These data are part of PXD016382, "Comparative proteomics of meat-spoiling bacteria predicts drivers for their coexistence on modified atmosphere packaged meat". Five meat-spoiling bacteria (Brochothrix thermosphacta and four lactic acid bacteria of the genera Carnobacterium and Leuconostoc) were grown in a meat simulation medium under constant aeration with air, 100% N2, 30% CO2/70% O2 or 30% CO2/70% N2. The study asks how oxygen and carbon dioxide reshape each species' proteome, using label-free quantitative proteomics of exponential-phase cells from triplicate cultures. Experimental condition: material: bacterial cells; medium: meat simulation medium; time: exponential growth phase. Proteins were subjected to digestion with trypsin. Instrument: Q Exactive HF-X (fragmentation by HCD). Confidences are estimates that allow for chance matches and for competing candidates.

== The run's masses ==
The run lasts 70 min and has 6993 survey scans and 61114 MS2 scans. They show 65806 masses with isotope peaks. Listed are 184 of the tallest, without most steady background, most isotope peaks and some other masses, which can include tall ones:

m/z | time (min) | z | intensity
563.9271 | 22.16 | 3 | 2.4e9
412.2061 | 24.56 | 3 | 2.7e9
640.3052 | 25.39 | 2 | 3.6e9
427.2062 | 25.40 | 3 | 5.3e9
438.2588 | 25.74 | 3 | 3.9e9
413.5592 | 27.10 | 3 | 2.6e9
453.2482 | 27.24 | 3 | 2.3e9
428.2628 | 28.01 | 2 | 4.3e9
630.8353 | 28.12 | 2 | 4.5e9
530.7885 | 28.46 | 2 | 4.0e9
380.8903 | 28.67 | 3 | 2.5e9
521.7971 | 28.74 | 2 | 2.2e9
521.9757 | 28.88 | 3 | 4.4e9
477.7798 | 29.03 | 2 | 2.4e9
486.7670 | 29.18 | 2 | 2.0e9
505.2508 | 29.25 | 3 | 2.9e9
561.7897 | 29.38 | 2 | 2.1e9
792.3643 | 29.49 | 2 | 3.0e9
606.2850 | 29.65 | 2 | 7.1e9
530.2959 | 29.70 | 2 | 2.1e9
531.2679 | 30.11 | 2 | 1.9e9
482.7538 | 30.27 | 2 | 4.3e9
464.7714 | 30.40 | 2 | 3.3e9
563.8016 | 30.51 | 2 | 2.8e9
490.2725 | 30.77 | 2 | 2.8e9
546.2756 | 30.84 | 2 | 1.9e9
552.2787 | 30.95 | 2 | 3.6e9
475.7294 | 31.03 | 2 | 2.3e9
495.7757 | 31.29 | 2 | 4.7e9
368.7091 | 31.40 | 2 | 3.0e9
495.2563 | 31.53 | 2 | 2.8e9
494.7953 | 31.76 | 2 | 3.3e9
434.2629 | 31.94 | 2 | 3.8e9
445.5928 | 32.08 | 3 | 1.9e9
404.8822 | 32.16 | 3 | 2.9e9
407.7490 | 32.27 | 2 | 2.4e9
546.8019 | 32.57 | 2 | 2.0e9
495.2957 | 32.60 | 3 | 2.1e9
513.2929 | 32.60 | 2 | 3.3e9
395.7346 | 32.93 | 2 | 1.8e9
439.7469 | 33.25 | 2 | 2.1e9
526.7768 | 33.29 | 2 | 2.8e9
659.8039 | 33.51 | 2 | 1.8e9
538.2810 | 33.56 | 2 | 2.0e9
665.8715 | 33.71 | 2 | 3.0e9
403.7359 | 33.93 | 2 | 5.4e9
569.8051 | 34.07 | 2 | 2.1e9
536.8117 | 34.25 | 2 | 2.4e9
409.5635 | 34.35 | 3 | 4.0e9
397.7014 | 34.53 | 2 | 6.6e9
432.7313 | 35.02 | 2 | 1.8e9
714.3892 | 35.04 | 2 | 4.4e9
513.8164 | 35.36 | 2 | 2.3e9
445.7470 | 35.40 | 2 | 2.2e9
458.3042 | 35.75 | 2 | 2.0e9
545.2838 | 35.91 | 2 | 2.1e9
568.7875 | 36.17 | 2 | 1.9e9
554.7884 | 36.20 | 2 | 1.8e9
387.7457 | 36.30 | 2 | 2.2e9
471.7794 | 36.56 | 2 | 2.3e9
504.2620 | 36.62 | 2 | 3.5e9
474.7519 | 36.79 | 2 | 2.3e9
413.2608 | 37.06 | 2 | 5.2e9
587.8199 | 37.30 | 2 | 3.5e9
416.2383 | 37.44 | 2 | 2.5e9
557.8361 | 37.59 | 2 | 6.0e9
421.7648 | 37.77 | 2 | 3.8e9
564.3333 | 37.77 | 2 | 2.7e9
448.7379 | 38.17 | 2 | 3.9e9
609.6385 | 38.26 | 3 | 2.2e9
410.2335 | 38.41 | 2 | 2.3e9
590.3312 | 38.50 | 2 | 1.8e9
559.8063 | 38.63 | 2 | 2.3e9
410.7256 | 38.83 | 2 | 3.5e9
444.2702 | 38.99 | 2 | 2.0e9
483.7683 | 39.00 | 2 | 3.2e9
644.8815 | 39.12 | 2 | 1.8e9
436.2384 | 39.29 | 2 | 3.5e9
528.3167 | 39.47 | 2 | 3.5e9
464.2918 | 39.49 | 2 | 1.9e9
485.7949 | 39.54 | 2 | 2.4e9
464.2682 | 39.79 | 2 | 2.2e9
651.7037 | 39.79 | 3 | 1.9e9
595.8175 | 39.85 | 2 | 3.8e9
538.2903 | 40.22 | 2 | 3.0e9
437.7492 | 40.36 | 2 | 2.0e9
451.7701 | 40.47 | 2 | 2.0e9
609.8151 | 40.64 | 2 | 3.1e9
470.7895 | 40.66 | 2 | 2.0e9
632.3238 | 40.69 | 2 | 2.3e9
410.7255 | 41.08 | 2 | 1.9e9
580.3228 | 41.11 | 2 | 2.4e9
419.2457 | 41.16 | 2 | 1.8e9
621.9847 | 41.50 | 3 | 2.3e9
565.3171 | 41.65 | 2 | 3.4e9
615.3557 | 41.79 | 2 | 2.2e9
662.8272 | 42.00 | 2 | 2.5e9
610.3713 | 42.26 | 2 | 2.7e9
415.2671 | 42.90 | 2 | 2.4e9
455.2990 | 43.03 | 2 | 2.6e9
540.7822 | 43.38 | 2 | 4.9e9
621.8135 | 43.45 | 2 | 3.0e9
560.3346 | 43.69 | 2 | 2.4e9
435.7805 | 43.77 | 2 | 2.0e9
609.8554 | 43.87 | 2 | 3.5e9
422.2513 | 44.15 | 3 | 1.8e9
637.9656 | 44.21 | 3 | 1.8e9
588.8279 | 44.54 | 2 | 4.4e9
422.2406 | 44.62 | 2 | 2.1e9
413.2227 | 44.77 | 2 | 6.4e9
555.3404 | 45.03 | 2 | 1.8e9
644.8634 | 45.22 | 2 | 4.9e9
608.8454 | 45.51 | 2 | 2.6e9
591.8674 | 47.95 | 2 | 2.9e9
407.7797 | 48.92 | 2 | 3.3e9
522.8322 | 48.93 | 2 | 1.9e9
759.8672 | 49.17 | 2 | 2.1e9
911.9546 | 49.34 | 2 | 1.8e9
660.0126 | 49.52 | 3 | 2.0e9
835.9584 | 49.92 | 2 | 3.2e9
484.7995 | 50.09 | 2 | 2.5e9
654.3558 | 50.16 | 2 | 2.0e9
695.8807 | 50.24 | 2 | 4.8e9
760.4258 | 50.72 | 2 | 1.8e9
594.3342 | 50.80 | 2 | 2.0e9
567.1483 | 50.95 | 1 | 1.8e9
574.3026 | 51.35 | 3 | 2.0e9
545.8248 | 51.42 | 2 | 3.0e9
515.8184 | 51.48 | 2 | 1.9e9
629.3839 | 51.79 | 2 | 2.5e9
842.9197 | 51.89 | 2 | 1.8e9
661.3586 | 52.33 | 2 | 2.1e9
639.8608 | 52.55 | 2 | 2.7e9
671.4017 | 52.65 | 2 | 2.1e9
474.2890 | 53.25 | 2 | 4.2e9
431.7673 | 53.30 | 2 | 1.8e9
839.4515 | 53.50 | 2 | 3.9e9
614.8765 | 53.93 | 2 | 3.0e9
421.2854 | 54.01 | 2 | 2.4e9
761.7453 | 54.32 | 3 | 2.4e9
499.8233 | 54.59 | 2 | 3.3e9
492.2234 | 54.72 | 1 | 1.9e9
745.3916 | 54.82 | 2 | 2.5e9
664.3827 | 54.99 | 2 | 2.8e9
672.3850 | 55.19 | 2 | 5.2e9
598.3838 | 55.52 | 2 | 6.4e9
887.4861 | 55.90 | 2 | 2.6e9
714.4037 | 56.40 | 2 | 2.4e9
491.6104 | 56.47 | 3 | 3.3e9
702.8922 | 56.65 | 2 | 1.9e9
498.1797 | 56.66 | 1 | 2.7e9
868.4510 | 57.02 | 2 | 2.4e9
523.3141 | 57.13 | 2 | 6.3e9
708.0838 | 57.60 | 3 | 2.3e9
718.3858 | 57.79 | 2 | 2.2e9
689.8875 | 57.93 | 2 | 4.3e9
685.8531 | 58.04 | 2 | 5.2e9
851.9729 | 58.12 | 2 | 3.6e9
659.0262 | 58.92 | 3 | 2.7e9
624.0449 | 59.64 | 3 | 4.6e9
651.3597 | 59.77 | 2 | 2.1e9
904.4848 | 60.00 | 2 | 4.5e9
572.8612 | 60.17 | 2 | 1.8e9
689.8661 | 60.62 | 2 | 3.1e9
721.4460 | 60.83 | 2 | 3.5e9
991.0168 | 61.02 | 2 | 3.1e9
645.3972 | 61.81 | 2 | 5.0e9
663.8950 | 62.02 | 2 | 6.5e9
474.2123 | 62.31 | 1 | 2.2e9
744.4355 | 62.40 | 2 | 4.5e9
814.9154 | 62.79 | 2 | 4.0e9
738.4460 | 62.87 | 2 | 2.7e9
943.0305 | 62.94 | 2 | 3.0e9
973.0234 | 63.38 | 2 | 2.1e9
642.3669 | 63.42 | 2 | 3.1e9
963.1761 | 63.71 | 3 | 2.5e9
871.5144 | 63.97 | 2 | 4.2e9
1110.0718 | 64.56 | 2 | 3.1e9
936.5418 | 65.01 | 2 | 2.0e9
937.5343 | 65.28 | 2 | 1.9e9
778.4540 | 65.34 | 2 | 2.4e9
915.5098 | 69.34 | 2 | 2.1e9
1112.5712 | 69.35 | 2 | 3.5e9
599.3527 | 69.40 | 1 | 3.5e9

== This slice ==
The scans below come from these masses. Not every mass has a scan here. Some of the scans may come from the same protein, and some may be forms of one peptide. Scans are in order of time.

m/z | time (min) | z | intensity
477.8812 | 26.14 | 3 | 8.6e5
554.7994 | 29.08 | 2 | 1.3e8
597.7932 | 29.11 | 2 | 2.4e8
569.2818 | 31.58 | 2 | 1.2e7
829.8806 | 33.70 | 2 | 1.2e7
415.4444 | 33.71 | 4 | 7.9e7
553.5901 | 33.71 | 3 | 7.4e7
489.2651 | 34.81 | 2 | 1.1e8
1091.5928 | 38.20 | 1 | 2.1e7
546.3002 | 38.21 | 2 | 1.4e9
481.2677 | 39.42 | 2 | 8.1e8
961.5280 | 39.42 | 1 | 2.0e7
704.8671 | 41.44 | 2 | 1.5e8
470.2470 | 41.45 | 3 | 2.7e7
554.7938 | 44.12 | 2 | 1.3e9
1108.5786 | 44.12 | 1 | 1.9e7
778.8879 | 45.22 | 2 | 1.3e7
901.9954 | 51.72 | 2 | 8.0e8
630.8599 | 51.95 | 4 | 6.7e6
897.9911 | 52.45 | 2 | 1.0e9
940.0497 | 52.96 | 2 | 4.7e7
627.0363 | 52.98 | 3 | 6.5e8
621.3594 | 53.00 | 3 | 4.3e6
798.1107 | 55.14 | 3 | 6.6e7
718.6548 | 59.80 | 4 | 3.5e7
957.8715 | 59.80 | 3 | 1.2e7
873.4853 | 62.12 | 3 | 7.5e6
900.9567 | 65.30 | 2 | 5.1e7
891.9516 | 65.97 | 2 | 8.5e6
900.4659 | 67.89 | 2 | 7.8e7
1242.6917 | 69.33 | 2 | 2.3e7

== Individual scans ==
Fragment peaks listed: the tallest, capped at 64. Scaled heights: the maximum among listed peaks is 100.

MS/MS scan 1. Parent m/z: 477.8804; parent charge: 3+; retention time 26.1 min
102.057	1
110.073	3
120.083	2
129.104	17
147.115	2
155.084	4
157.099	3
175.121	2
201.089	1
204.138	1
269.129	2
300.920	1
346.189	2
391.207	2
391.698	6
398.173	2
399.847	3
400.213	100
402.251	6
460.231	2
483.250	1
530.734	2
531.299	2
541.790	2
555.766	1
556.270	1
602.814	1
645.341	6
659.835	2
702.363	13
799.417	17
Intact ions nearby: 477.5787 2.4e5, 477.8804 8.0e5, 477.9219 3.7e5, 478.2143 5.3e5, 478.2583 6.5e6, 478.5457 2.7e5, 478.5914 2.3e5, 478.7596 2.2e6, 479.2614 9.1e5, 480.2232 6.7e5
Top candidate: FSHGDFEEHGNR
Estimated confidence: moderate, 65%
Peak assignments:
ion	m/z
y(1)	175.121
y(3)	346.189
y(4)	483.250
y(9)++	530.734
immonium H	110.073
immonium F	120.083

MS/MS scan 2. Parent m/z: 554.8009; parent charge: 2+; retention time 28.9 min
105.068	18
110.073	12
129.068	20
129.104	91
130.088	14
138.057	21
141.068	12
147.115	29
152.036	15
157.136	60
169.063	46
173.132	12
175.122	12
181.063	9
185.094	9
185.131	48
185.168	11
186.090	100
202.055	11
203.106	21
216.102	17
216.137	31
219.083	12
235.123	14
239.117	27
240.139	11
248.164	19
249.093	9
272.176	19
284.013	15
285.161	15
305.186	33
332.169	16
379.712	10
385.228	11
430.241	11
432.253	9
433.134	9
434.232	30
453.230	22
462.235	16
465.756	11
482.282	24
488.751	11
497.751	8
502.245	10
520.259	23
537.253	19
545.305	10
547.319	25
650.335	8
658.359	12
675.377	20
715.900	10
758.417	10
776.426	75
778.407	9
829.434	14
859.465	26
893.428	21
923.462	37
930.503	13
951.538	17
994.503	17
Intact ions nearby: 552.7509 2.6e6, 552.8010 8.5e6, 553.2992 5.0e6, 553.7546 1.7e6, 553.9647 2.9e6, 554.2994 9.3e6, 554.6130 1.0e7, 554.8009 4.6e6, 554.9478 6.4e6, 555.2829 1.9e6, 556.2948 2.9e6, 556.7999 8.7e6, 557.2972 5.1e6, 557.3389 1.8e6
Top candidate: LAM[+15.9949]TQIEGTK with an M+1 precursor
Estimated confidence: very high, 99%
Peak assignments:
ion	m/z
y(1)	147.115
y(2)	248.164
y(3)	305.186
y(4)	434.232
y(5)	547.319
y(6)	675.377
y(7)	776.426
y(8)	923.462
y(8)++	462.235
y(9)	994.503
y(9)++	497.751
b(2)	185.131
b(3)	332.169
y(1)-H2O	129.104
y(1)-NH3	130.088
y(7)-H2O	758.417
y(7)-H2O++	379.712
y(8)-CH4SO	859.465
y(8)-H2O++	453.230
y(9)-CH4SO	930.503
y(9)-CH4SO++	465.756
y(9)-H2O++	488.751
a(2)	157.136

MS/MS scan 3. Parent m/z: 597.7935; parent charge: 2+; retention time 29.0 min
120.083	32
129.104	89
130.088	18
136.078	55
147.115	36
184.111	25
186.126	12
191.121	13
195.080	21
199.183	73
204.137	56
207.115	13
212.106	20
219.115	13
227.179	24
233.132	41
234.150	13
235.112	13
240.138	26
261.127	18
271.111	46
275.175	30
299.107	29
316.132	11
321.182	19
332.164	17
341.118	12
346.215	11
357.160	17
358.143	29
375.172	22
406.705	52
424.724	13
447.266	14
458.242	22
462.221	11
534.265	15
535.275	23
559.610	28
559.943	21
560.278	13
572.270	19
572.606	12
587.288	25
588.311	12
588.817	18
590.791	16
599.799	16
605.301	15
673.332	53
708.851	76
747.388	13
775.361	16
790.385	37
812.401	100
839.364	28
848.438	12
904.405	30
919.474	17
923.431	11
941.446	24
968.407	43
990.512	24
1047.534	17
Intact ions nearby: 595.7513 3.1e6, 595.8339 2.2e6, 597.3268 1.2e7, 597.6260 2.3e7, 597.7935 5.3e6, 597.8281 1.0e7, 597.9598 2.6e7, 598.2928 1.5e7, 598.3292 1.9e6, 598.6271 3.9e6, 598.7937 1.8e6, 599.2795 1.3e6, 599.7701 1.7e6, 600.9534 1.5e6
Top candidate: LIESGM[+15.9949]NVC[+57.0215]R
Estimated confidence: low, 60%
Peak assignments:
ion	m/z
y(7)	839.364
y(8)	968.407
b(2)	227.179
a(2)	199.183

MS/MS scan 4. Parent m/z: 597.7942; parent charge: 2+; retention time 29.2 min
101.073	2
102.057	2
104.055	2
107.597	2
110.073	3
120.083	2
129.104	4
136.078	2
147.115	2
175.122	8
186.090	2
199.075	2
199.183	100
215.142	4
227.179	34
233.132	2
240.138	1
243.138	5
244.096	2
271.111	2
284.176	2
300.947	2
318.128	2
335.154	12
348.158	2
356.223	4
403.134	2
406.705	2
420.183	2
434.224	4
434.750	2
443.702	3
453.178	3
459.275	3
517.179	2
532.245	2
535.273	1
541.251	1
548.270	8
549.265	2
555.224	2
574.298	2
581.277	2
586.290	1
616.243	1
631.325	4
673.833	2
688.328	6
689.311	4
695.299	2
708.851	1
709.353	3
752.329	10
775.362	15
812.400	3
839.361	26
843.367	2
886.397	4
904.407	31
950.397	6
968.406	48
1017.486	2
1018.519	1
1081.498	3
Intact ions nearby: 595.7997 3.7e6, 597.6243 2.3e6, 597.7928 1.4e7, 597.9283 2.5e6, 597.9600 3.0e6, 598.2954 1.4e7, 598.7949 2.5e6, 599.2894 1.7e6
Top candidate: LIESGM[+15.9949]NVC[+57.0215]R
Estimated confidence: very high, 99%
Peak assignments:
ion	m/z
y(1)	175.122
y(2)	335.154
y(3)	434.224
y(4)	548.270
y(5)++	348.158
y(6)	752.329
y(7)	839.361
y(7)++	420.183
y(8)	968.406
y(9)	1081.498
y(9)++	541.251
b(2)	227.179
b(3)	356.223
y(2)-NH3	318.128
y(6)-CH4SO	688.328
y(7)-CH4SO	775.362
y(8)-CH4SO	904.407
y(8)-H2O	950.397
y(9)-CH4SO	1017.486
y(9)-H2O++	532.245
a(2)	199.183
IE-CO internal	215.142
IE internal	243.138
immonium E	102.057
immonium M	104.055

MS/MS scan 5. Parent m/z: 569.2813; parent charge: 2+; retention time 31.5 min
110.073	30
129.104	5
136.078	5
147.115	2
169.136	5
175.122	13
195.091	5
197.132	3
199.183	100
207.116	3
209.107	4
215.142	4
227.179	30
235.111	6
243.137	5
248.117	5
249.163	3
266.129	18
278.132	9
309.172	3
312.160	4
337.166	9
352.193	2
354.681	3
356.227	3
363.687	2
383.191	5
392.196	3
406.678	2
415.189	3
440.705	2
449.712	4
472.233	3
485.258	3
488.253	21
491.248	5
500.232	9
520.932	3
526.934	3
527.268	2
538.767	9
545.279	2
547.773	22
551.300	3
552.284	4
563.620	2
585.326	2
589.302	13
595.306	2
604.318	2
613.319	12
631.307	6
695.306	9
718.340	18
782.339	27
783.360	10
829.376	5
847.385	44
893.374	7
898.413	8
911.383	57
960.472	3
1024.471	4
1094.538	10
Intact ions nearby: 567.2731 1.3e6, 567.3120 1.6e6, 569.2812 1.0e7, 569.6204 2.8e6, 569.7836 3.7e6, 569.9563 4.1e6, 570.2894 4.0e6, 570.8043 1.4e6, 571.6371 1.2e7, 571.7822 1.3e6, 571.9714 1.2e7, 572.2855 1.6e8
Compared with scan 4, this peptide measures about 57.03 Da lighter. The peaks in common include that scan's b(2), b(3) and y(1). Shifted by that mass: scan 4's y(2) to 278.132, y(4) to 491.248, y(6) to 695.306, y(7) to 782.339, y(8) to 911.383.
Top candidate: LIESGM[+15.9949]NVCR
Estimated confidence: very high, 99%
Peak assignments:
ion	m/z
y(1)	175.122
y(2)	278.132
y(4)	491.248
y(6)	695.306
y(7)	782.339
y(8)	911.383
y(9)	1024.471
b(2)	227.179
b(3)	356.227
y(6)-CH4SO	631.307
y(7)-CH4SO	718.340
y(8)-CH4SO	847.385
y(8)-H2O	893.374
y(9)-CH4SO	960.472
a(2)	199.183
IE-CO internal	215.142
IE internal	243.137

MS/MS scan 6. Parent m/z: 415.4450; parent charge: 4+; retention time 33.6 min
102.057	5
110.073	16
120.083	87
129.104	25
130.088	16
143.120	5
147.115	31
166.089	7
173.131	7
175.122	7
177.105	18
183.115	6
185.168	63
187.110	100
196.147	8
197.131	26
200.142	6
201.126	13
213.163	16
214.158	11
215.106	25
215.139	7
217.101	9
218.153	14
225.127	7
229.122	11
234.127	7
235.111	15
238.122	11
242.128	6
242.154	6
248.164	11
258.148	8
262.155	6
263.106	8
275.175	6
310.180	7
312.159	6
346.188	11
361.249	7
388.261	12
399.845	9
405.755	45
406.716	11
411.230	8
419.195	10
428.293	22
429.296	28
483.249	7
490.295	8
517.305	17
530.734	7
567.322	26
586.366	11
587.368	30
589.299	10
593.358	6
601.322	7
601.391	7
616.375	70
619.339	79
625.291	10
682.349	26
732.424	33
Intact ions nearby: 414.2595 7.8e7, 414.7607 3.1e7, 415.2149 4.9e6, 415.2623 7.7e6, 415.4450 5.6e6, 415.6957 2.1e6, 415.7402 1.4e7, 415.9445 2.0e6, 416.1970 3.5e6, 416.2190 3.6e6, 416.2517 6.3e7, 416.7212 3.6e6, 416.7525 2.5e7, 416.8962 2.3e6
Top candidate: LNFSHGDFEEHGNR
Estimated confidence: high, 90%
Peak assignments:
ion	m/z
y(1)	175.122
y(3)	346.188
y(4)	483.249
y(4)++	242.128
y(9)++	530.734
y(10)+++	399.845
a(2)	200.142
immonium E	102.057
immonium H	110.073
immonium F	120.083
Probably co-isolated: VIEELTK, 2+, precursor 416.25. Ions: y(1) 147.115, b(2) 213.163, y(2) 248.164, y(3) 361.249, y(4) 490.295, y(5) 619.339, y(6) 732.424

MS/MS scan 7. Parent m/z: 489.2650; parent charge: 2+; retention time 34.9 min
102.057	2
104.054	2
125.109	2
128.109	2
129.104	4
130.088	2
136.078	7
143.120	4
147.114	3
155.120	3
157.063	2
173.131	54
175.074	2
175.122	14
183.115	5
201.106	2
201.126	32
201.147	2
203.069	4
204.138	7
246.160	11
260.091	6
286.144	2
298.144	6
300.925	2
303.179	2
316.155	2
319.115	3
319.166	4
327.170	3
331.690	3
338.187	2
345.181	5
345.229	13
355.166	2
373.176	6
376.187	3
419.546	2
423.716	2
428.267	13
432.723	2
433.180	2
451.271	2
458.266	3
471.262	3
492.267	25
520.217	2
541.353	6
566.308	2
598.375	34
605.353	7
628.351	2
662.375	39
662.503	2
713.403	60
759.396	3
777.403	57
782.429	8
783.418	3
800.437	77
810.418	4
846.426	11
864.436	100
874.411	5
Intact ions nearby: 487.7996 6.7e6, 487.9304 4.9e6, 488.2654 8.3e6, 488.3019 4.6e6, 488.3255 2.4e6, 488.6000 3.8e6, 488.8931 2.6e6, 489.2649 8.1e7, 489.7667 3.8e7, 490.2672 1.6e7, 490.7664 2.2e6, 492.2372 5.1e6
Top candidate: ISDGLM[+15.9949]VAR
Estimated confidence: very high, 99%
Peak assignments:
ion	m/z
y(1)	175.122
y(2)	246.160
y(3)	345.229
y(4)	492.267
y(5)	605.353
y(5)++	303.179
y(6)	662.375
y(6)++	331.690
y(7)	777.403
y(8)	864.436
y(8)++	432.723
b(2)	201.126
b(3)	316.155
b(4)	373.176
y(4)-CH4SO	428.267
y(5)-CH4SO	541.353
y(6)-CH4SO	598.375
y(7)-CH4SO	713.403
y(7)-H2O	759.396
y(8)-CH4SO	800.437
y(8)-H2O	846.426
y(8)-H2O++	423.716
b(2)-H2O	183.115
b(3)-H2O	298.144
b(4)-H2O	355.166
a(2)	173.131
a(4)	345.181
SD-CO internal	175.074
SD internal	203.069
SDG internal	260.091
DGL internal	286.144
DGLM[+15.9949] internal	433.180
immonium M	104.054

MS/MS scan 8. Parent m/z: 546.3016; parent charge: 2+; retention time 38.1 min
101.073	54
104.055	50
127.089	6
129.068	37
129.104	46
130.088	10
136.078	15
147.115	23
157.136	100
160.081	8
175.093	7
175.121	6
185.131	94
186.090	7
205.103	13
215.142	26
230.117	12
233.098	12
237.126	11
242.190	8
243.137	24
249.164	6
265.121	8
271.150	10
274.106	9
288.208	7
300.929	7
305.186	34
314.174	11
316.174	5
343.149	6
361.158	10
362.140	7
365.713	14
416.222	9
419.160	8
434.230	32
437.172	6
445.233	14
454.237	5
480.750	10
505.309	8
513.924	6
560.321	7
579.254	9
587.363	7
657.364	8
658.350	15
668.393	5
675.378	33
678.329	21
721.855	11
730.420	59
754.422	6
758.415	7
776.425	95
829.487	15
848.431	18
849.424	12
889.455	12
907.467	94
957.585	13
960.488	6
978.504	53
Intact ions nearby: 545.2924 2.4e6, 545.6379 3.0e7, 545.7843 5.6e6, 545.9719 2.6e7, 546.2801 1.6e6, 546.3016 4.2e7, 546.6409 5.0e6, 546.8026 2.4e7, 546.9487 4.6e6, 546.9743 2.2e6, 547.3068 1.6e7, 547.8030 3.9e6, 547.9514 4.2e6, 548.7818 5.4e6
Top candidate: LAMTQIEGTK
Estimated confidence: very high, 99%
Peak assignments:
ion	m/z
y(1)	147.115
y(3)	305.186
y(4)	434.230
y(6)	675.378
y(7)	776.425
y(8)	907.467
y(8)++	454.237
y(9)	978.504
b(2)	185.131
b(3)	316.174
y(1)-H2O	129.104
y(1)-NH3	130.088
y(4)-H2O	416.222
y(6)-H2O	657.364
y(6)-NH3	658.350
y(7)-H2O	758.415
y(8)-H2O	889.455
y(8)-H2O++	445.233
y(9)-H2O	960.488
y(9)-H2O++	480.750
a(2)	157.136
MT-CO internal	205.103
IE-CO internal	215.142
TQ internal	230.117
MT internal	233.098
IE internal	243.137
MTQ-H2O internal	343.149
MTQ internal	361.158
immonium Q	101.073
immonium M	104.055
Probably co-isolated: GAGDTYIKVPQGTTVK, 3+, precursor 545.64. Ions: b(2) 129.068, b(3) 186.090, y(7) 730.420, y(8) 829.487, y(9) 957.585

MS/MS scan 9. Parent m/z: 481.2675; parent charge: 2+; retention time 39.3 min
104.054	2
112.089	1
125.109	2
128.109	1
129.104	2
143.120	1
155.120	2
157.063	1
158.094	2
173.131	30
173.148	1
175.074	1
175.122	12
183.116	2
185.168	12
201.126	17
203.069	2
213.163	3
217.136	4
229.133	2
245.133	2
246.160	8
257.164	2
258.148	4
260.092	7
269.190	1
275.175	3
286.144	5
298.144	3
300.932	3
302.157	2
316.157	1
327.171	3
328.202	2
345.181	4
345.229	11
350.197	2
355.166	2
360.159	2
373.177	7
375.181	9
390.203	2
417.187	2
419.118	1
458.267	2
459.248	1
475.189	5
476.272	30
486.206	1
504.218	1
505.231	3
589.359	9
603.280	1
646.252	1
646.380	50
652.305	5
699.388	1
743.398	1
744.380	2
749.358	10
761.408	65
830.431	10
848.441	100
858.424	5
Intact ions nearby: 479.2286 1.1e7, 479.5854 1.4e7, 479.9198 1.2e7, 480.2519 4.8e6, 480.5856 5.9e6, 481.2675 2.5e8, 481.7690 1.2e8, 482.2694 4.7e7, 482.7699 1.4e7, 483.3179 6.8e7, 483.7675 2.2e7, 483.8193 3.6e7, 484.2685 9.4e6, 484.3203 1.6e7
Relative to scan 7, this peptide measures about 16.00 Da lighter. Shared peaks include scan 7's b(2), b(3), b(4), y(1), y(2) and y(3). Moved by the same mass: that scan's y(4) to 476.272, y(5) to 589.359, y(6) to 646.380, y(7) to 761.408, y(8) to 848.441.
Top candidate: ISDGLMVAR
Estimated confidence: very high, 99%
Peak assignments:
ion	m/z
y(1)	175.122
y(2)	246.160
y(3)	345.229
y(4)	476.272
y(5)	589.359
y(6)	646.380
y(7)	761.408
y(8)	848.441
b(2)	201.126
b(3)	316.157
b(4)	373.177
y(1)-NH3	158.094
y(2)-NH3	229.133
y(3)-NH3	328.202
y(4)-NH3	459.248
y(7)-H2O	743.398
y(7)-NH3	744.380
y(8)-H2O	830.431
b(2)-H2O	183.116
b(3)-H2O	298.144
b(4)-H2O	355.166
a(2)	173.131
a(4)	345.181
SD-CO internal	175.074
SD internal	203.069
LM internal	245.133
SDG internal	260.092
DGL internal	286.144
GLM internal	302.157
DGLM internal	417.187
immonium M	104.054
immonium R-NH3	112.089

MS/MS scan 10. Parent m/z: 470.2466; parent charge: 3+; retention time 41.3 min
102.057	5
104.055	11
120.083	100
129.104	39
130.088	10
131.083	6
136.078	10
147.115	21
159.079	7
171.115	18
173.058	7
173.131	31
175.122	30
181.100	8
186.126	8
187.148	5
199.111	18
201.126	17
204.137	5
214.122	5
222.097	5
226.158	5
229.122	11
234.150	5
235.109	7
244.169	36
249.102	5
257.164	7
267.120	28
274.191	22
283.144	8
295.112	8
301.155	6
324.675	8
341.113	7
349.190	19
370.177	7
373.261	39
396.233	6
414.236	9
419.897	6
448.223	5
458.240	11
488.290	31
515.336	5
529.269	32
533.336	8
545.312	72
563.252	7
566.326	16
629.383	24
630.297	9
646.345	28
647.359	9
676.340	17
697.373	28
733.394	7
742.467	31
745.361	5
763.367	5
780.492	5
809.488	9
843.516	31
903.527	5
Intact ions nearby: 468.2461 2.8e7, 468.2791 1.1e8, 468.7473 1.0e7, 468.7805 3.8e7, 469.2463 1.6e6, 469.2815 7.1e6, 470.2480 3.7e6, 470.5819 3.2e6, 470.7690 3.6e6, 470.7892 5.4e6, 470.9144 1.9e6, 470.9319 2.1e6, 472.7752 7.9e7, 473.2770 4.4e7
Top candidate: DGKIDFSTGDVVR
Estimated confidence: very high, 99%
Peak assignments:
ion	m/z
y(1)	175.122
y(2)	274.191
y(3)	373.261
y(4)	488.290
y(5)	545.312
y(7)	733.394
y(12)++	647.359
b(2)	173.058
b(3)	301.155
b(5)	529.269
b(6)	676.340
b(7)	763.367
y(2)-NH3	257.164
b(3)-H2O	283.144
b(4)-H2O	396.233
b(4)-NH3++	199.111
b(7)-H2O	745.361
TG-CO internal	131.083
TG internal	159.079
GK internal	186.126
ID-CO internal	201.126
ID internal	229.122
FS internal	235.109
immonium F	120.083
Probably co-isolated: PTINQLVR, 2+, precursor 470.79. Ions: y(4) 515.336, y(5) 629.383, y(6) 742.467, y(7) 843.516

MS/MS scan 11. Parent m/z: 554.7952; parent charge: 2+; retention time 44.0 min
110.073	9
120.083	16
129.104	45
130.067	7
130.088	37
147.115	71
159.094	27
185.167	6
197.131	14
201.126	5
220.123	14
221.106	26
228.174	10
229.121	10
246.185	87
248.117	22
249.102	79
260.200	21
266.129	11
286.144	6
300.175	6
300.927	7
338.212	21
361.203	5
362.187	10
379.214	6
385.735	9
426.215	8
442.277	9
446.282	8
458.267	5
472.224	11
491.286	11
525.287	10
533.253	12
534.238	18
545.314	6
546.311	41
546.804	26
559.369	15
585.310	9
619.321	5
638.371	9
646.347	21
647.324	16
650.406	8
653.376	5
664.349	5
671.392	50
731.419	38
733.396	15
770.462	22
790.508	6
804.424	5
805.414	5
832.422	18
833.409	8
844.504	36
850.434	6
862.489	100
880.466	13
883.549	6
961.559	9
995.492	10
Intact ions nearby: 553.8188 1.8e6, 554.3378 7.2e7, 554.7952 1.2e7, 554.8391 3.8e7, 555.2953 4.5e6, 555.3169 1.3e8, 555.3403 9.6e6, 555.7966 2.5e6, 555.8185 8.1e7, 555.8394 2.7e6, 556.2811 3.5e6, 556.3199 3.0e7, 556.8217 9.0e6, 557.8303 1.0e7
Against scan 10, this peptide measures about 300.14 Da lighter. Recurring here: scan 10's y(5) and y(7). Shifted by that mass: that scan's b(5) to 229.121 (b(2) here).
Top candidate: IDFSTGDVVR
Estimated confidence: high, 90%
Peak assignments:
ion	m/z
y(5)	545.314
y(7)	733.396
y(8)	880.466
y(9)	995.492
b(2)	229.121
a(2)	201.126
immonium F	120.083
Probably co-isolated: QHIGDLWIK, 2+, precursor 555.32. Ions: y(1) 147.115, y(2) 260.200, b(2) 266.129, b(3) 379.214, y(3) 446.282, y(4) 559.369, b(6) 664.349, y(6) 731.419, y(7) 844.504, b(7) 850.434

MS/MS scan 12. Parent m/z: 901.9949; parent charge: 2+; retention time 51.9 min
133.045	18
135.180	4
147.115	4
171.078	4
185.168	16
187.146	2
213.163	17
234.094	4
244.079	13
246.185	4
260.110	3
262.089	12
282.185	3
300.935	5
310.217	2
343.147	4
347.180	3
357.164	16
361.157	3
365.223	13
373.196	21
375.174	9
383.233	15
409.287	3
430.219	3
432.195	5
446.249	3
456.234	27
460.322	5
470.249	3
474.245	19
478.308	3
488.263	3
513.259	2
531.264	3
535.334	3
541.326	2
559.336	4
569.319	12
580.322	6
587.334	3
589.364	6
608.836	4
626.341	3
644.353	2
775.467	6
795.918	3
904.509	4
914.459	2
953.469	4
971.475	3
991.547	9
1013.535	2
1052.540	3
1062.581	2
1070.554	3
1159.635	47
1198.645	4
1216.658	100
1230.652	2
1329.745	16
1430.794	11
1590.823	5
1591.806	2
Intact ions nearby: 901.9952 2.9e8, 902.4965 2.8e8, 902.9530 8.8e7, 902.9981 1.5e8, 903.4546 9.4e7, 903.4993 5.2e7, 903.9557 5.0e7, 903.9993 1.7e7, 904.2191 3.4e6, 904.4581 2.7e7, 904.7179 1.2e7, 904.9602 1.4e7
Top candidate: IVC[+57.0215]TIGPASESVETLVK
Estimated confidence: very high, 99%
Peak assignments:
ion	m/z
y(1)	147.115
y(2)	246.185
y(4)	460.322
y(5)	589.364
y(7)	775.467
y(8)	904.509
y(9)	991.547
y(10)	1062.581
y(11)	1159.635
y(11)++	580.322
y(12)	1216.658
y(12)++	608.836
y(13)	1329.745
y(14)	1430.794
y(15)	1590.823
y(15)++	795.918
b(2)	213.163
b(3)	373.196
b(4)	474.245
b(5)	587.334
b(6)	644.353
y(12)-H2O	1198.645
b(4)-H2O	456.234
b(5)-H2O	569.319
b(6)-H2O	626.341
a(2)	185.168
a(4)	446.249
a(5)	559.336
C[+57.0215]T-CO internal	234.094
C[+57.0215]T-H2O internal	244.079
VC[+57.0215] internal	260.110
C[+57.0215]T internal	262.089
VC[+57.0215]T-H2O internal	343.147
C[+57.0215]TI-H2O internal	357.164
VC[+57.0215]T internal	361.157
C[+57.0215]TI internal	375.174
C[+57.0215]TIG internal	432.195
immonium C(cam)	133.045

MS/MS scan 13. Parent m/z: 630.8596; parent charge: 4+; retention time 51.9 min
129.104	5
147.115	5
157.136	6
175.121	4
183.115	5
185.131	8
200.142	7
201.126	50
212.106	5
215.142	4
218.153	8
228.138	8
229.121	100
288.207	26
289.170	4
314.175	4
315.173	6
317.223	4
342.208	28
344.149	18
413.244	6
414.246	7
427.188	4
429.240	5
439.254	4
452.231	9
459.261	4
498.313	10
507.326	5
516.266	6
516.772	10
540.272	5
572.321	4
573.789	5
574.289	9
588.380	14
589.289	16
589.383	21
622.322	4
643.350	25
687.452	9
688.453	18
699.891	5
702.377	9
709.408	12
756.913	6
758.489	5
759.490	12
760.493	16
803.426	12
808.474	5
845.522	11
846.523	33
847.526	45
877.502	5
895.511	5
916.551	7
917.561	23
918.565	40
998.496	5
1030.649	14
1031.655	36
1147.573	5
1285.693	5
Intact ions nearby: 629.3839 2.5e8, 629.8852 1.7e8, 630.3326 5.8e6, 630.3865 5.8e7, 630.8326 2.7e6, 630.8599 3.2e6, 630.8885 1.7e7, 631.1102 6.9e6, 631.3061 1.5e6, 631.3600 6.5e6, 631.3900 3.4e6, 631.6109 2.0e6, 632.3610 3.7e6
Top candidate: KGVNVPNVSINLPGITEKDAADIR
Estimated confidence: high, 90%
Peak assignments:
ion	m/z
y(1)	175.121
y(2)	288.207
y(12)	1285.693
y(12)++	643.350
y(12)+++	429.240
y(13)++	699.891
y(14)++	756.913
b(5)	498.313
b(7)	709.408
b(8)	808.474
b(9)	895.511
b(9)-H2O	877.502
b(9)-H2O++	439.254
Probably co-isolated: VELASAVGTLVAK, 2+, precursor 629.38. Ions: y(1) 147.115, y(2) 218.153, b(2) 229.121, y(3) 317.223, b(3) 342.208, b(4) 413.244, y(6) 588.380, y(7) 687.452, y(8) 758.489, y(9) 845.522

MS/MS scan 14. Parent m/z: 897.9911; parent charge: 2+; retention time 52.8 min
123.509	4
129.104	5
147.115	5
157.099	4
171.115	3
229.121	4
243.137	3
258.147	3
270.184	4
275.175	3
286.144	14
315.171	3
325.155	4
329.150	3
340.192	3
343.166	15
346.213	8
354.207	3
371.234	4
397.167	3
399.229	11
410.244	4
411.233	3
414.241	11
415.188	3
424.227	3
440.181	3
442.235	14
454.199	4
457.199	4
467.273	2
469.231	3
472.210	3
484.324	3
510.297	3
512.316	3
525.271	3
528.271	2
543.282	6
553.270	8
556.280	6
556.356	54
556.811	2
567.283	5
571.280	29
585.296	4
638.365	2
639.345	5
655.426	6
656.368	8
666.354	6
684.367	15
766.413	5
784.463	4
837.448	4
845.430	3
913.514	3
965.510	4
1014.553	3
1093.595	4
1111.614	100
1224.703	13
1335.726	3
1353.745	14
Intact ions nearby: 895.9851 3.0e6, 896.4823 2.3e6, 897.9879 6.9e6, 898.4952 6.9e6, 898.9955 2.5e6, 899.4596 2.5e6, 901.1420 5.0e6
Top candidate: GDLGVEIPTEEVPIAQK
Estimated confidence: very high, 99%
Peak assignments:
ion	m/z
y(1)	147.115
y(2)	275.175
y(3)	346.213
y(5)	556.356
y(6)	655.426
y(7)	784.463
y(8)	913.514
y(9)	1014.553
y(10)	1111.614
y(11)	1224.703
y(12)	1353.745
b(3)	286.144
b(4)	343.166
b(5)	442.235
b(6)	571.280
b(7)	684.367
y(1)-H2O	129.104
y(10)-H2O	1093.595
y(12)-H2O	1335.726
b(4)-H2O	325.155
b(5)-H2O	424.227
b(6)-H2O	553.270
b(7)-H2O	666.354
a(3)	258.147
a(4)	315.171
a(5)	414.241
a(6)	543.282
a(7)	656.368
GV internal	157.099
LG internal	171.115
DL internal	229.121
EI internal	243.137
LGV internal	270.184
EIP internal	340.192
LGVE internal	399.229
PIAQ internal	410.244
PTEE internal	457.199

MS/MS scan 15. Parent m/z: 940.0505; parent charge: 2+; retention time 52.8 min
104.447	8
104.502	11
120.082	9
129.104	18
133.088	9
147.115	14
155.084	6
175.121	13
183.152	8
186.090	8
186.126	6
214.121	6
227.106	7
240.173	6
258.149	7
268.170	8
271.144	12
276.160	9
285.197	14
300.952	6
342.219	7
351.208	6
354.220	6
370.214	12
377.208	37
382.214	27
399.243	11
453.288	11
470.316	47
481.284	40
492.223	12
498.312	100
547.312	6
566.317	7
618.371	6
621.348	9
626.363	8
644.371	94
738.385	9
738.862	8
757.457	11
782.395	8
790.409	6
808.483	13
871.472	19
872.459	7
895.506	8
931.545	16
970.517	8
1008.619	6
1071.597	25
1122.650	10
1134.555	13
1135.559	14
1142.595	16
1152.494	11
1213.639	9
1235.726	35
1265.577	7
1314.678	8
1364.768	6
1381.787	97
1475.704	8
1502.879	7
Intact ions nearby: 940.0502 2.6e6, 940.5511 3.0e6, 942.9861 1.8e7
Compared with scan 13, the neutral mass is about 641.32 Da lighter. Shared peaks include scan 13's b(5), b(8) and b(9). Shifted by that mass: scan 13's y(12) to 644.371 (y(6) here).
Top candidate: KGVNVPNVSINLPGITEK
Estimated confidence: very high, 99%
Peak assignments:
ion	m/z
y(1)	147.115
y(2)	276.160
y(3)	377.208
y(5)	547.312
y(6)	644.371
y(7)	757.457
y(13)	1381.787
b(2)	186.126
b(3)	285.197
b(4)	399.243
b(5)	498.312
b(8)	808.483
b(9)	895.506
b(11)	1122.650
b(12)	1235.726
b(12)++	618.371
b(15)	1502.879
y(1)-H2O	129.104
y(2)-H2O	258.149
y(6)-H2O	626.363
y(13)-NH3	1364.768
b(3)-NH3	268.170
b(4)-NH3	382.214
b(5)-NH3	481.284
a(5)	470.316
p-NH3++	931.545
PG internal	155.084
VN internal	214.121
GVN internal	271.144
GVNV internal	370.214

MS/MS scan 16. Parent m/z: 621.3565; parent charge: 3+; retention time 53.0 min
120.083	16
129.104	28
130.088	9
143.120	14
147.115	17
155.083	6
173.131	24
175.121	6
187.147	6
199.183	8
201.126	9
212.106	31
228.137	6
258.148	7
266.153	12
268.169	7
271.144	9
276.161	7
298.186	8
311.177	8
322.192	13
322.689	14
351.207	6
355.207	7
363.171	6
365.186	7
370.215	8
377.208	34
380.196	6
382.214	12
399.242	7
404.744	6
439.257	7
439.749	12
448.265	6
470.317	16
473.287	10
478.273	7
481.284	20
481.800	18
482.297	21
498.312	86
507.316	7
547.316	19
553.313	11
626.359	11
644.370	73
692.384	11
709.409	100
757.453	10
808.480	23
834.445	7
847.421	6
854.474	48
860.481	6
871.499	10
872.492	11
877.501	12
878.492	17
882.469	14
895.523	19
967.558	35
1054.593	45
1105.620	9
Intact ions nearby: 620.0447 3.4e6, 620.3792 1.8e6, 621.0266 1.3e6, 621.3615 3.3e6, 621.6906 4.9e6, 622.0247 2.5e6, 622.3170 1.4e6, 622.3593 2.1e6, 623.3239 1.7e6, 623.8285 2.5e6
Compared with scan 15, the neutral mass is about 17.04 Da lighter. Recurring here: scan 15's b(5), b(8), y(1), y(2), y(3), y(5), y(6) and y(7). Shifted by that mass: scan 15's b(11) to 1105.620.
Top candidate: KGVNVPNVSIN[-17.0265]LPGITEK
Estimated confidence: moderate, 75%
Peak assignments:
ion	m/z
y(1)	147.115
y(2)	276.161
y(3)	377.208
y(5)	547.316
y(6)	644.370
y(6)++	322.689
y(7)	757.453
y(8)	854.474
y(9)	967.558
y(10)	1054.593
b(4)	399.242
b(5)	498.312
b(6)++	298.186
b(7)	709.409
b(7)++	355.207
b(8)	808.480
b(8)++	404.744
b(9)++	448.265
b(11)	1105.620
b(11)++	553.313
y(1)-H2O	129.104
y(1)-NH3	130.088
y(2)-H2O	258.148
y(6)-H2O	626.359
b(3)-NH3	268.169
b(4)-NH3	382.214
b(5)-NH3	481.284
b(7)-NH3	692.384
b(9)-H2O	877.501
b(9)-NH3	878.492
b(9)-H2O++	439.257
b(9)-NH3++	439.749
a(5)	470.317
PG internal	155.083
SI-CO internal	173.131
SI internal	201.126
PN internal	212.106
GVN internal	271.144
NVP internal	311.177
N[-17.0265]LPG internal	365.186
GVNV internal	370.215

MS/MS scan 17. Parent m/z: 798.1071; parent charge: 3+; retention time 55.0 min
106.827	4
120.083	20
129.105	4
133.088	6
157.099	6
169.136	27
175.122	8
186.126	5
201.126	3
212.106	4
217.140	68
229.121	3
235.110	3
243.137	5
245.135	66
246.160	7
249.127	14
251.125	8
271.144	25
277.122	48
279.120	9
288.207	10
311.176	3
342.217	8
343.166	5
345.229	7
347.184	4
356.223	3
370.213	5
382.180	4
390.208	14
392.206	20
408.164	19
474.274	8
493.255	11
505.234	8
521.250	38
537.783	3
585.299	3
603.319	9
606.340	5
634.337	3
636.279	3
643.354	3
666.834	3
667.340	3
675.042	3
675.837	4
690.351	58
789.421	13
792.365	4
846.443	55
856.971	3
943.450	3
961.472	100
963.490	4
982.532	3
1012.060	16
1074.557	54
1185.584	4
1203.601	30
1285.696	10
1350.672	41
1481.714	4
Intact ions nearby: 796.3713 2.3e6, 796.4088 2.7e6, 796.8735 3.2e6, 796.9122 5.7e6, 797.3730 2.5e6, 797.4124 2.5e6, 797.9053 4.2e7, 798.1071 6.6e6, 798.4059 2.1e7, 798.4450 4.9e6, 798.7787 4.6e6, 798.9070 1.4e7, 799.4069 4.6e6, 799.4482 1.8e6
Relative to scan 13, this peptide measures about 128.11 Da lighter. Shared peaks include scan 13's y(1), y(2), y(12) and y(12)++. Shifted by that mass: that scan's b(5) to 370.213 (b(4) here).
Top candidate: GVNVPNVSINLPGITEKDAADIR
Estimated confidence: high, 90%
Peak assignments:
ion	m/z
y(1)	175.122
y(2)	288.207
y(4)	474.274
y(12)	1285.696
y(12)++	643.354
y(16)++	856.971
y(19)++	1012.060
b(2)	157.099
b(3)	271.144
b(4)	370.213
a(2)	129.105
a(4)	342.217
Probably co-isolated: IMFEIDGVSEEVAR, 2+, precursor 797.90. Ions: b(2) 245.135, y(2) 246.160, y(3) 345.229, b(3) 392.206, b(4) 521.250, y(5) 603.319, b(5) 634.337, y(6) 690.351, y(7) 789.421, y(8) 846.443, y(9) 961.472, y(10) 1074.557, y(11) 1203.601, y(12) 1350.672, y(13) 1481.714

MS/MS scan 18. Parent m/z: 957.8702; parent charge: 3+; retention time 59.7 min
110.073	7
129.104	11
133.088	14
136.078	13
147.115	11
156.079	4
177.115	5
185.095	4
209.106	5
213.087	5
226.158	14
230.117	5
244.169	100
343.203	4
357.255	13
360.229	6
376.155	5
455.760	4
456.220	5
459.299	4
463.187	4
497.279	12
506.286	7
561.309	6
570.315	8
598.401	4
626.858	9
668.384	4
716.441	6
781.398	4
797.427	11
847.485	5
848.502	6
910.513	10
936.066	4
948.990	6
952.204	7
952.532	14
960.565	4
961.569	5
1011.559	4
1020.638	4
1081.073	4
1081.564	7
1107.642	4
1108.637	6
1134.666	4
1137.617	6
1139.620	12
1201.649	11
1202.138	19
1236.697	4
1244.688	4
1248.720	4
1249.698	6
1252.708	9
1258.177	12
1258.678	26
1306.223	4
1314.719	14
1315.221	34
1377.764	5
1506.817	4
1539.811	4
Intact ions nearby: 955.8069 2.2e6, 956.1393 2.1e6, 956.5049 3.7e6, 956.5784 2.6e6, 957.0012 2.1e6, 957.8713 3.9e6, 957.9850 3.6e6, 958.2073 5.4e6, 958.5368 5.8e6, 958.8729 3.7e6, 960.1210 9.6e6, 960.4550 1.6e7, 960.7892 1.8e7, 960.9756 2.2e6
Top candidate: RPSDVLEITQILEENNATHIQIIPK
Estimated confidence: very high, 99%
Peak assignments:
ion	m/z
y(1)	147.115
y(2)	244.169
y(3)	357.255
y(5)	598.401
y(9)	1020.638
y(10)	1134.666
y(11)	1248.720
y(12)	1377.764
y(13)	1506.817
b(6)	668.384
b(7)	797.427
b(8)	910.513
b(8)++	455.760
b(9)	1011.559
b(9)++	506.286
b(10)	1139.620
b(10)++	570.315
b(11)	1252.708
b(11)++	626.858
b(19)++	1081.073
b(20)++	1137.617
b(21)++	1201.649
b(22)++	1258.177
b(23)++	1314.719
y(1)-H2O	129.104
y(2)-H2O	226.158
b(9)-H2O++	497.279
b(10)-H2O++	561.309
b(23)-NH3++	1306.223
p-NH3+++	952.204
PS internal	185.095
TQ internal	230.117
ITQ internal	343.203
immonium H	110.073
p-NH3+++ isotope	952.532
b(22)++ isotope	1258.678
b(23)++ isotope	1315.221
Probably co-isolated: DPYSDTQFLMGTVVNVK, 2+, precursor 957.48. Ions: y(3) 360.229, b(3) 376.155, y(4) 459.299, b(4) 463.187, y(7) 716.441, y(8) 847.485, y(9) 960.565, y(10) 1107.642

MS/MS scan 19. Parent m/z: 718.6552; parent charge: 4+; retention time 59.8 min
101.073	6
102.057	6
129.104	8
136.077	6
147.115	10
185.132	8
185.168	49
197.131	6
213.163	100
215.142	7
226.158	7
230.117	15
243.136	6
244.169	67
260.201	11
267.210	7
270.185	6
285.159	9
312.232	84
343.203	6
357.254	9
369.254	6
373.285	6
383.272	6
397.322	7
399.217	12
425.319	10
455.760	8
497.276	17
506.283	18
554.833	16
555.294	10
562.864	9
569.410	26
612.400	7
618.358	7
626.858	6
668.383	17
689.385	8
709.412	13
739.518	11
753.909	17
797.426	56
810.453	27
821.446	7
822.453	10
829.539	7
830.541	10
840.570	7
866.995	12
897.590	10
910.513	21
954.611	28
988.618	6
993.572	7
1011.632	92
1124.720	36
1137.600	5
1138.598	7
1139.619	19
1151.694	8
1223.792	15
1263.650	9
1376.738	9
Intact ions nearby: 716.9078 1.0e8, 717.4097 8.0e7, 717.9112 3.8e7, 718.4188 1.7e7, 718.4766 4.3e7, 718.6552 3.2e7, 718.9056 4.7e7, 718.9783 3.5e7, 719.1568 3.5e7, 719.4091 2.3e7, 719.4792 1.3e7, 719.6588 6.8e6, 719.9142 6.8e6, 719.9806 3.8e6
Same neutral mass as scan 18, at another charge and at about the same time. Recurring here: that scan's b(8)++, b(9)++, b(10), b(11)++, b(20)++, y(1), y(2) and y(3).
Top candidate: RPSDVLEITQILEENNATHIQIIPK
Estimated confidence: very high, 99%
Peak assignments:
ion	m/z
y(1)	147.115
y(2)	244.169
y(3)	357.254
y(12)++	689.385
y(13)++	753.909
y(14)++	810.453
y(15)++	866.995
b(5)	555.294
b(6)	668.383
b(7)	797.426
b(7)++	399.217
b(8)	910.513
b(8)++	455.760
b(9)++	506.283
b(10)	1139.619
b(11)++	626.858
b(20)++	1137.600
y(1)-H2O	129.104
y(2)-H2O	226.158
b(9)-H2O++	497.276
ITQ internal	343.203
immonium Q	101.073
immonium E	102.057

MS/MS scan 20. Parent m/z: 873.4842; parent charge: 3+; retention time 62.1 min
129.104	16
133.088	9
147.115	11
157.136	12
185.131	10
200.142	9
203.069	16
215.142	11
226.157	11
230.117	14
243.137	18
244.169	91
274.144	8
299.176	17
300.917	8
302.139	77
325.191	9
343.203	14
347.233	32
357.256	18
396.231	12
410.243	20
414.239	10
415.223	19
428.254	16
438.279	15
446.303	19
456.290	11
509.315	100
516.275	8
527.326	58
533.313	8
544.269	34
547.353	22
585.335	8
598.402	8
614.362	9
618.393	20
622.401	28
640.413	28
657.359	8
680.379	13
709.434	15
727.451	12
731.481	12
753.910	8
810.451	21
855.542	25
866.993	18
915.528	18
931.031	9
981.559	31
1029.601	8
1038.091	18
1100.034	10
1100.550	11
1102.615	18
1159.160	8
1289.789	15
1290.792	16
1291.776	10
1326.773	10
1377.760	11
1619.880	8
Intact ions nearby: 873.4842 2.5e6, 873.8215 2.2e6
Relative to scan 18, the neutral mass is about 253.16 Da lighter. Recurring here: scan 18's y(1), y(2), y(3), y(5) and y(12). Shifted by that mass: that scan's b(6) to 415.223 (b(4) here), b(7) to 544.269 (b(5) here), b(8) to 657.359 (b(6) here).
Top candidate: SDVLEITQILEENNATHIQIIPK
Estimated confidence: very high, 99%
Peak assignments:
ion	m/z
y(1)	147.115
y(2)	244.169
y(3)	357.256
y(5)	598.402
y(12)	1377.760
y(13)++	753.910
y(14)	1619.880
y(14)++	810.451
y(15)++	866.993
y(16)++	931.031
y(17)++	981.559
y(18)++	1038.091
y(19)++	1102.615
y(20)++	1159.160
b(2)	203.069
b(3)	302.139
b(4)	415.223
b(5)	544.269
b(6)	657.359
y(1)-H2O	129.104
y(2)-H2O	226.157
y(12)-H2O++	680.379
a(3)	274.144
a(5)	516.275
ITQ-H2O internal	325.191
ITQ internal	343.203
ITQI internal	456.290

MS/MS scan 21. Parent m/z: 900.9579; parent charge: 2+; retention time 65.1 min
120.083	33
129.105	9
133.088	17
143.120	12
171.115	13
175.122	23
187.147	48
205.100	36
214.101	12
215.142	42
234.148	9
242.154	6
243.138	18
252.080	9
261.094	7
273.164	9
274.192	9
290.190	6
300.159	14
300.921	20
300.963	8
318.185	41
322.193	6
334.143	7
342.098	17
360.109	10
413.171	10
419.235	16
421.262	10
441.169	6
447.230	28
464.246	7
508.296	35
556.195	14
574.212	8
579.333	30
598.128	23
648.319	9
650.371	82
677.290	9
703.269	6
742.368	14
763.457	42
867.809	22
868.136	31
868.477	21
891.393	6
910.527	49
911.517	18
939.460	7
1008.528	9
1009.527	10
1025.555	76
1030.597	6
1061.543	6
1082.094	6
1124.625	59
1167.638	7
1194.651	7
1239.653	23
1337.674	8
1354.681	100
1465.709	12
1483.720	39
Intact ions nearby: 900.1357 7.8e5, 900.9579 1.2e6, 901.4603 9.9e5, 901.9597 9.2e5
Top candidate: FGIEN[+0.9840]DVDFIAASFVR
Estimated confidence: very high, 99%
Peak assignments:
ion	m/z
y(1)	175.122
y(2)	274.192
y(3)	421.262
y(4)	508.296
y(5)	579.333
y(6)	650.371
y(7)	763.457
y(8)	910.527
y(9)	1025.555
y(10)	1124.625
y(11)	1239.653
y(12)	1354.681
y(13)	1483.720
y(13)++	742.368
b(2)	205.100
b(3)	318.185
b(4)	447.230
b(6)	677.290
b(8)	891.393
y(9)-NH3	1008.528
y(13)-H2O	1465.709
a(3)	290.190
a(4)	419.235
GI-CO internal	143.120
GI internal	171.115
IE-CO internal	215.142
IE internal	243.138
GIE internal	300.159
EN[+0.9840]D-H2O internal	342.098
EN[+0.9840]D internal	360.109
immonium F	120.083
y(9)-NH3 isotope	1009.527

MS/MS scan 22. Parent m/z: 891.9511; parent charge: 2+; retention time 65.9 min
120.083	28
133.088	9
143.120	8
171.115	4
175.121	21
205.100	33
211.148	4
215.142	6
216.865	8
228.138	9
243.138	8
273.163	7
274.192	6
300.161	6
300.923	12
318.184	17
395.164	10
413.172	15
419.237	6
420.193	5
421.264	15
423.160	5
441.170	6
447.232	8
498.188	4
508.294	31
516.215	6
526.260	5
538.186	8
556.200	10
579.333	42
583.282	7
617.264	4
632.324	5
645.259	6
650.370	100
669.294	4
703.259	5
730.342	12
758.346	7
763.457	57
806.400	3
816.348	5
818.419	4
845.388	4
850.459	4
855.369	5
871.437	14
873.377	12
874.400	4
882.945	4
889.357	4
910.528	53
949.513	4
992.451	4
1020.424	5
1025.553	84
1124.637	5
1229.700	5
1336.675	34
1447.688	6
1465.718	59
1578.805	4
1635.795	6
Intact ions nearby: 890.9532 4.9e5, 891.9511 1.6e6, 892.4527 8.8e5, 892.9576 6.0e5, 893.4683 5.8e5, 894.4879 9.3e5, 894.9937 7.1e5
Relative to scan 21, the neutral mass is about 18.01 Da lighter. Recurring here: that scan's y(3), y(4), y(5), y(6), y(7), y(8), y(9) and y(10). Moved by the same mass: that scan's b(8) to 873.377, y(12) to 1336.675, y(13) to 1465.718.
Top candidate: FGIEN[-17.0265]DVDFIAASFVR
Estimated confidence: moderate, 75%
Peak assignments:
ion	m/z
y(1)	175.121
y(2)	274.192
y(3)	421.264
y(4)	508.294
y(5)	579.333
y(6)	650.370
y(7)	763.457
y(8)	910.528
y(9)	1025.553
y(10)	1124.637
y(12)	1336.675
y(13)	1465.718
y(14)	1578.805
y(15)++	818.419
b(2)	205.100
b(3)	318.184
b(4)	447.232
b(7)	758.346
b(8)	873.377
y(13)-H2O	1447.688
b(8)-H2O	855.369
a(4)	419.237
p-H2O++	882.945
GI-CO internal	143.120
GI internal	171.115
IE-CO internal	215.142
IE internal	243.138
GIE internal	300.161
EN[-17.0265]DV internal	441.170
immonium F	120.083

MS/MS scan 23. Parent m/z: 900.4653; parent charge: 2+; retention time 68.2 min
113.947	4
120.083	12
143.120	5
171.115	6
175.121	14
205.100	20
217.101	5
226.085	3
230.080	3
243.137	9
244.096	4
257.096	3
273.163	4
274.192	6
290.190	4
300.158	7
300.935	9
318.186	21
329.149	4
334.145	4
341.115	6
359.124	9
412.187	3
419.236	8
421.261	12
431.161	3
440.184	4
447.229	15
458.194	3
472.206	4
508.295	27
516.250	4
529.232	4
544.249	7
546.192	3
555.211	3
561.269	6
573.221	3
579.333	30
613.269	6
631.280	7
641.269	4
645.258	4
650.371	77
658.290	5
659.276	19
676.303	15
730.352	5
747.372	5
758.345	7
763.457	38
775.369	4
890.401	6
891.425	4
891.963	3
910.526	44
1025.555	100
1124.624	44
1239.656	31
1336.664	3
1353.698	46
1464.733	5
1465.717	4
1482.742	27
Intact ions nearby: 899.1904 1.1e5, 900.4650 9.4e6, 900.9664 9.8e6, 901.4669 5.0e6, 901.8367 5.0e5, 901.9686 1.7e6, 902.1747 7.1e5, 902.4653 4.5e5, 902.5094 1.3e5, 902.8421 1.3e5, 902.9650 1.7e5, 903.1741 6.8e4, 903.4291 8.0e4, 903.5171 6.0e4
Relative to scan 21, this peptide measures about 0.99 Da lighter. Shared peaks include that scan's y(4), y(5), y(6), y(7), y(8), y(9), y(10) and y(11). Moved by the same mass: that scan's b(6) to 676.303, b(8) to 890.401, y(12) to 1353.698, y(13) to 1482.742.
Top candidate: FGIENDVDFIAASFVR
Estimated confidence: very high, 99%
Peak assignments:
ion	m/z
y(1)	175.121
y(2)	274.192
y(3)	421.261
y(4)	508.295
y(5)	579.333
y(6)	650.371
y(7)	763.457
y(8)	910.526
y(9)	1025.555
y(10)	1124.624
y(11)	1239.656
y(12)	1353.698
y(13)	1482.742
b(2)	205.100
b(3)	318.186
b(4)	447.229
b(5)	561.269
b(6)	676.303
b(7)	775.369
b(8)	890.401
y(12)-NH3	1336.664
y(13)-H2O	1464.733
y(13)-NH3	1465.717
b(5)-NH3	544.249
b(6)-H2O	658.290
b(6)-NH3	659.276
b(7)-NH3	758.345
a(3)	290.190
a(4)	419.236
a(7)	747.372
GI-CO internal	143.120
GI internal	171.115
EN-H2O internal	226.085
ND internal	230.080
IE internal	243.137
EN internal	244.096
GIE internal	300.158
NDV internal	329.149
END-H2O internal	341.115
END internal	359.124
ENDV internal	458.194
immonium F	120.083

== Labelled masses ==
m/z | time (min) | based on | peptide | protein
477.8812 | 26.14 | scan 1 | FSHGDFEEHGNR (uncertain) | pyk, if the peptide is right
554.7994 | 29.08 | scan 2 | LAM[+15.9949]TQIEGTK with an M+1 precursor | pyk
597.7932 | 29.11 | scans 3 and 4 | LIESGM[+15.9949]NVC[+57.0215]R | pyk
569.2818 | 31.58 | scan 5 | LIESGM[+15.9949]NVCR | pyk
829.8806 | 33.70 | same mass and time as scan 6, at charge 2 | LNFSHGDFEEHGNR | pyk
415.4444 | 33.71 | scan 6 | LNFSHGDFEEHGNR | pyk
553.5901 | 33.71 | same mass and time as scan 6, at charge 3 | LNFSHGDFEEHGNR | pyk
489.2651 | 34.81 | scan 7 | ISDGLM[+15.9949]VAR | pyk
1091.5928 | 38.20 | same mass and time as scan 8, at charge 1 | LAMTQIEGTK | pyk
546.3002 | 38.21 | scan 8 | LAMTQIEGTK | pyk
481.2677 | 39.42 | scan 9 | ISDGLMVAR | pyk
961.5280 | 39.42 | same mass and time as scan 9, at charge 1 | ISDGLMVAR | pyk
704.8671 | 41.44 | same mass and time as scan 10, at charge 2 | DGKIDFSTGDVVR | pyk
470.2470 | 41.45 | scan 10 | DGKIDFSTGDVVR | pyk
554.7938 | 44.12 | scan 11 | IDFSTGDVVR | pyk
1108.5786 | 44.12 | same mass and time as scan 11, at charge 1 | IDFSTGDVVR | pyk
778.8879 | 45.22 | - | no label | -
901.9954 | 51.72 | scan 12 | IVC[+57.0215]TIGPASESVETLVK | pyk
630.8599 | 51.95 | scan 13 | KGVNVPNVSINLPGITEKDAADIR | pyk
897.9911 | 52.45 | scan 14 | GDLGVEIPTEEVPIAQK | pyk
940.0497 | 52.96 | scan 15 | KGVNVPNVSINLPGITEK | pyk
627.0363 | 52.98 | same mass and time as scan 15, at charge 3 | KGVNVPNVSINLPGITEK | pyk
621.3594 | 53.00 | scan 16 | KGVNVPNVSIN[-17.0265]LPGITEK (uncertain) | pyk, if the peptide is right
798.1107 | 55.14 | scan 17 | GVNVPNVSINLPGITEKDAADIR | pyk
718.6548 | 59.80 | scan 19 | RPSDVLEITQILEENNATHIQIIPK | pyk
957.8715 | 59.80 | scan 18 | RPSDVLEITQILEENNATHIQIIPK | pyk
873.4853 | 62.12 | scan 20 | SDVLEITQILEENNATHIQIIPK | pyk
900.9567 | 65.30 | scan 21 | FGIEN[+0.9840]DVDFIAASFVR | pyk
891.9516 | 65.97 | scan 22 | FGIEN[-17.0265]DVDFIAASFVR (uncertain) | pyk, if the peptide is right
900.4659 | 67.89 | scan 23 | FGIENDVDFIAASFVR | pyk
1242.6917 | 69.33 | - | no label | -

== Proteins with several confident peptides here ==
- Scans 2, 4, 5, 6, 7, 8, 9, 10, 11, 12, 13, 14, 15, 17, 18, 19, 20, 21 and 23: 14 peptides of Pyruvate kinase (pyk, A0A2R8A0K1). These scans cover residues 6-46, 79-101, 156-220 and 236-261 of its 585 residues. Scans 1, 3, 16 and 22 may belong here too.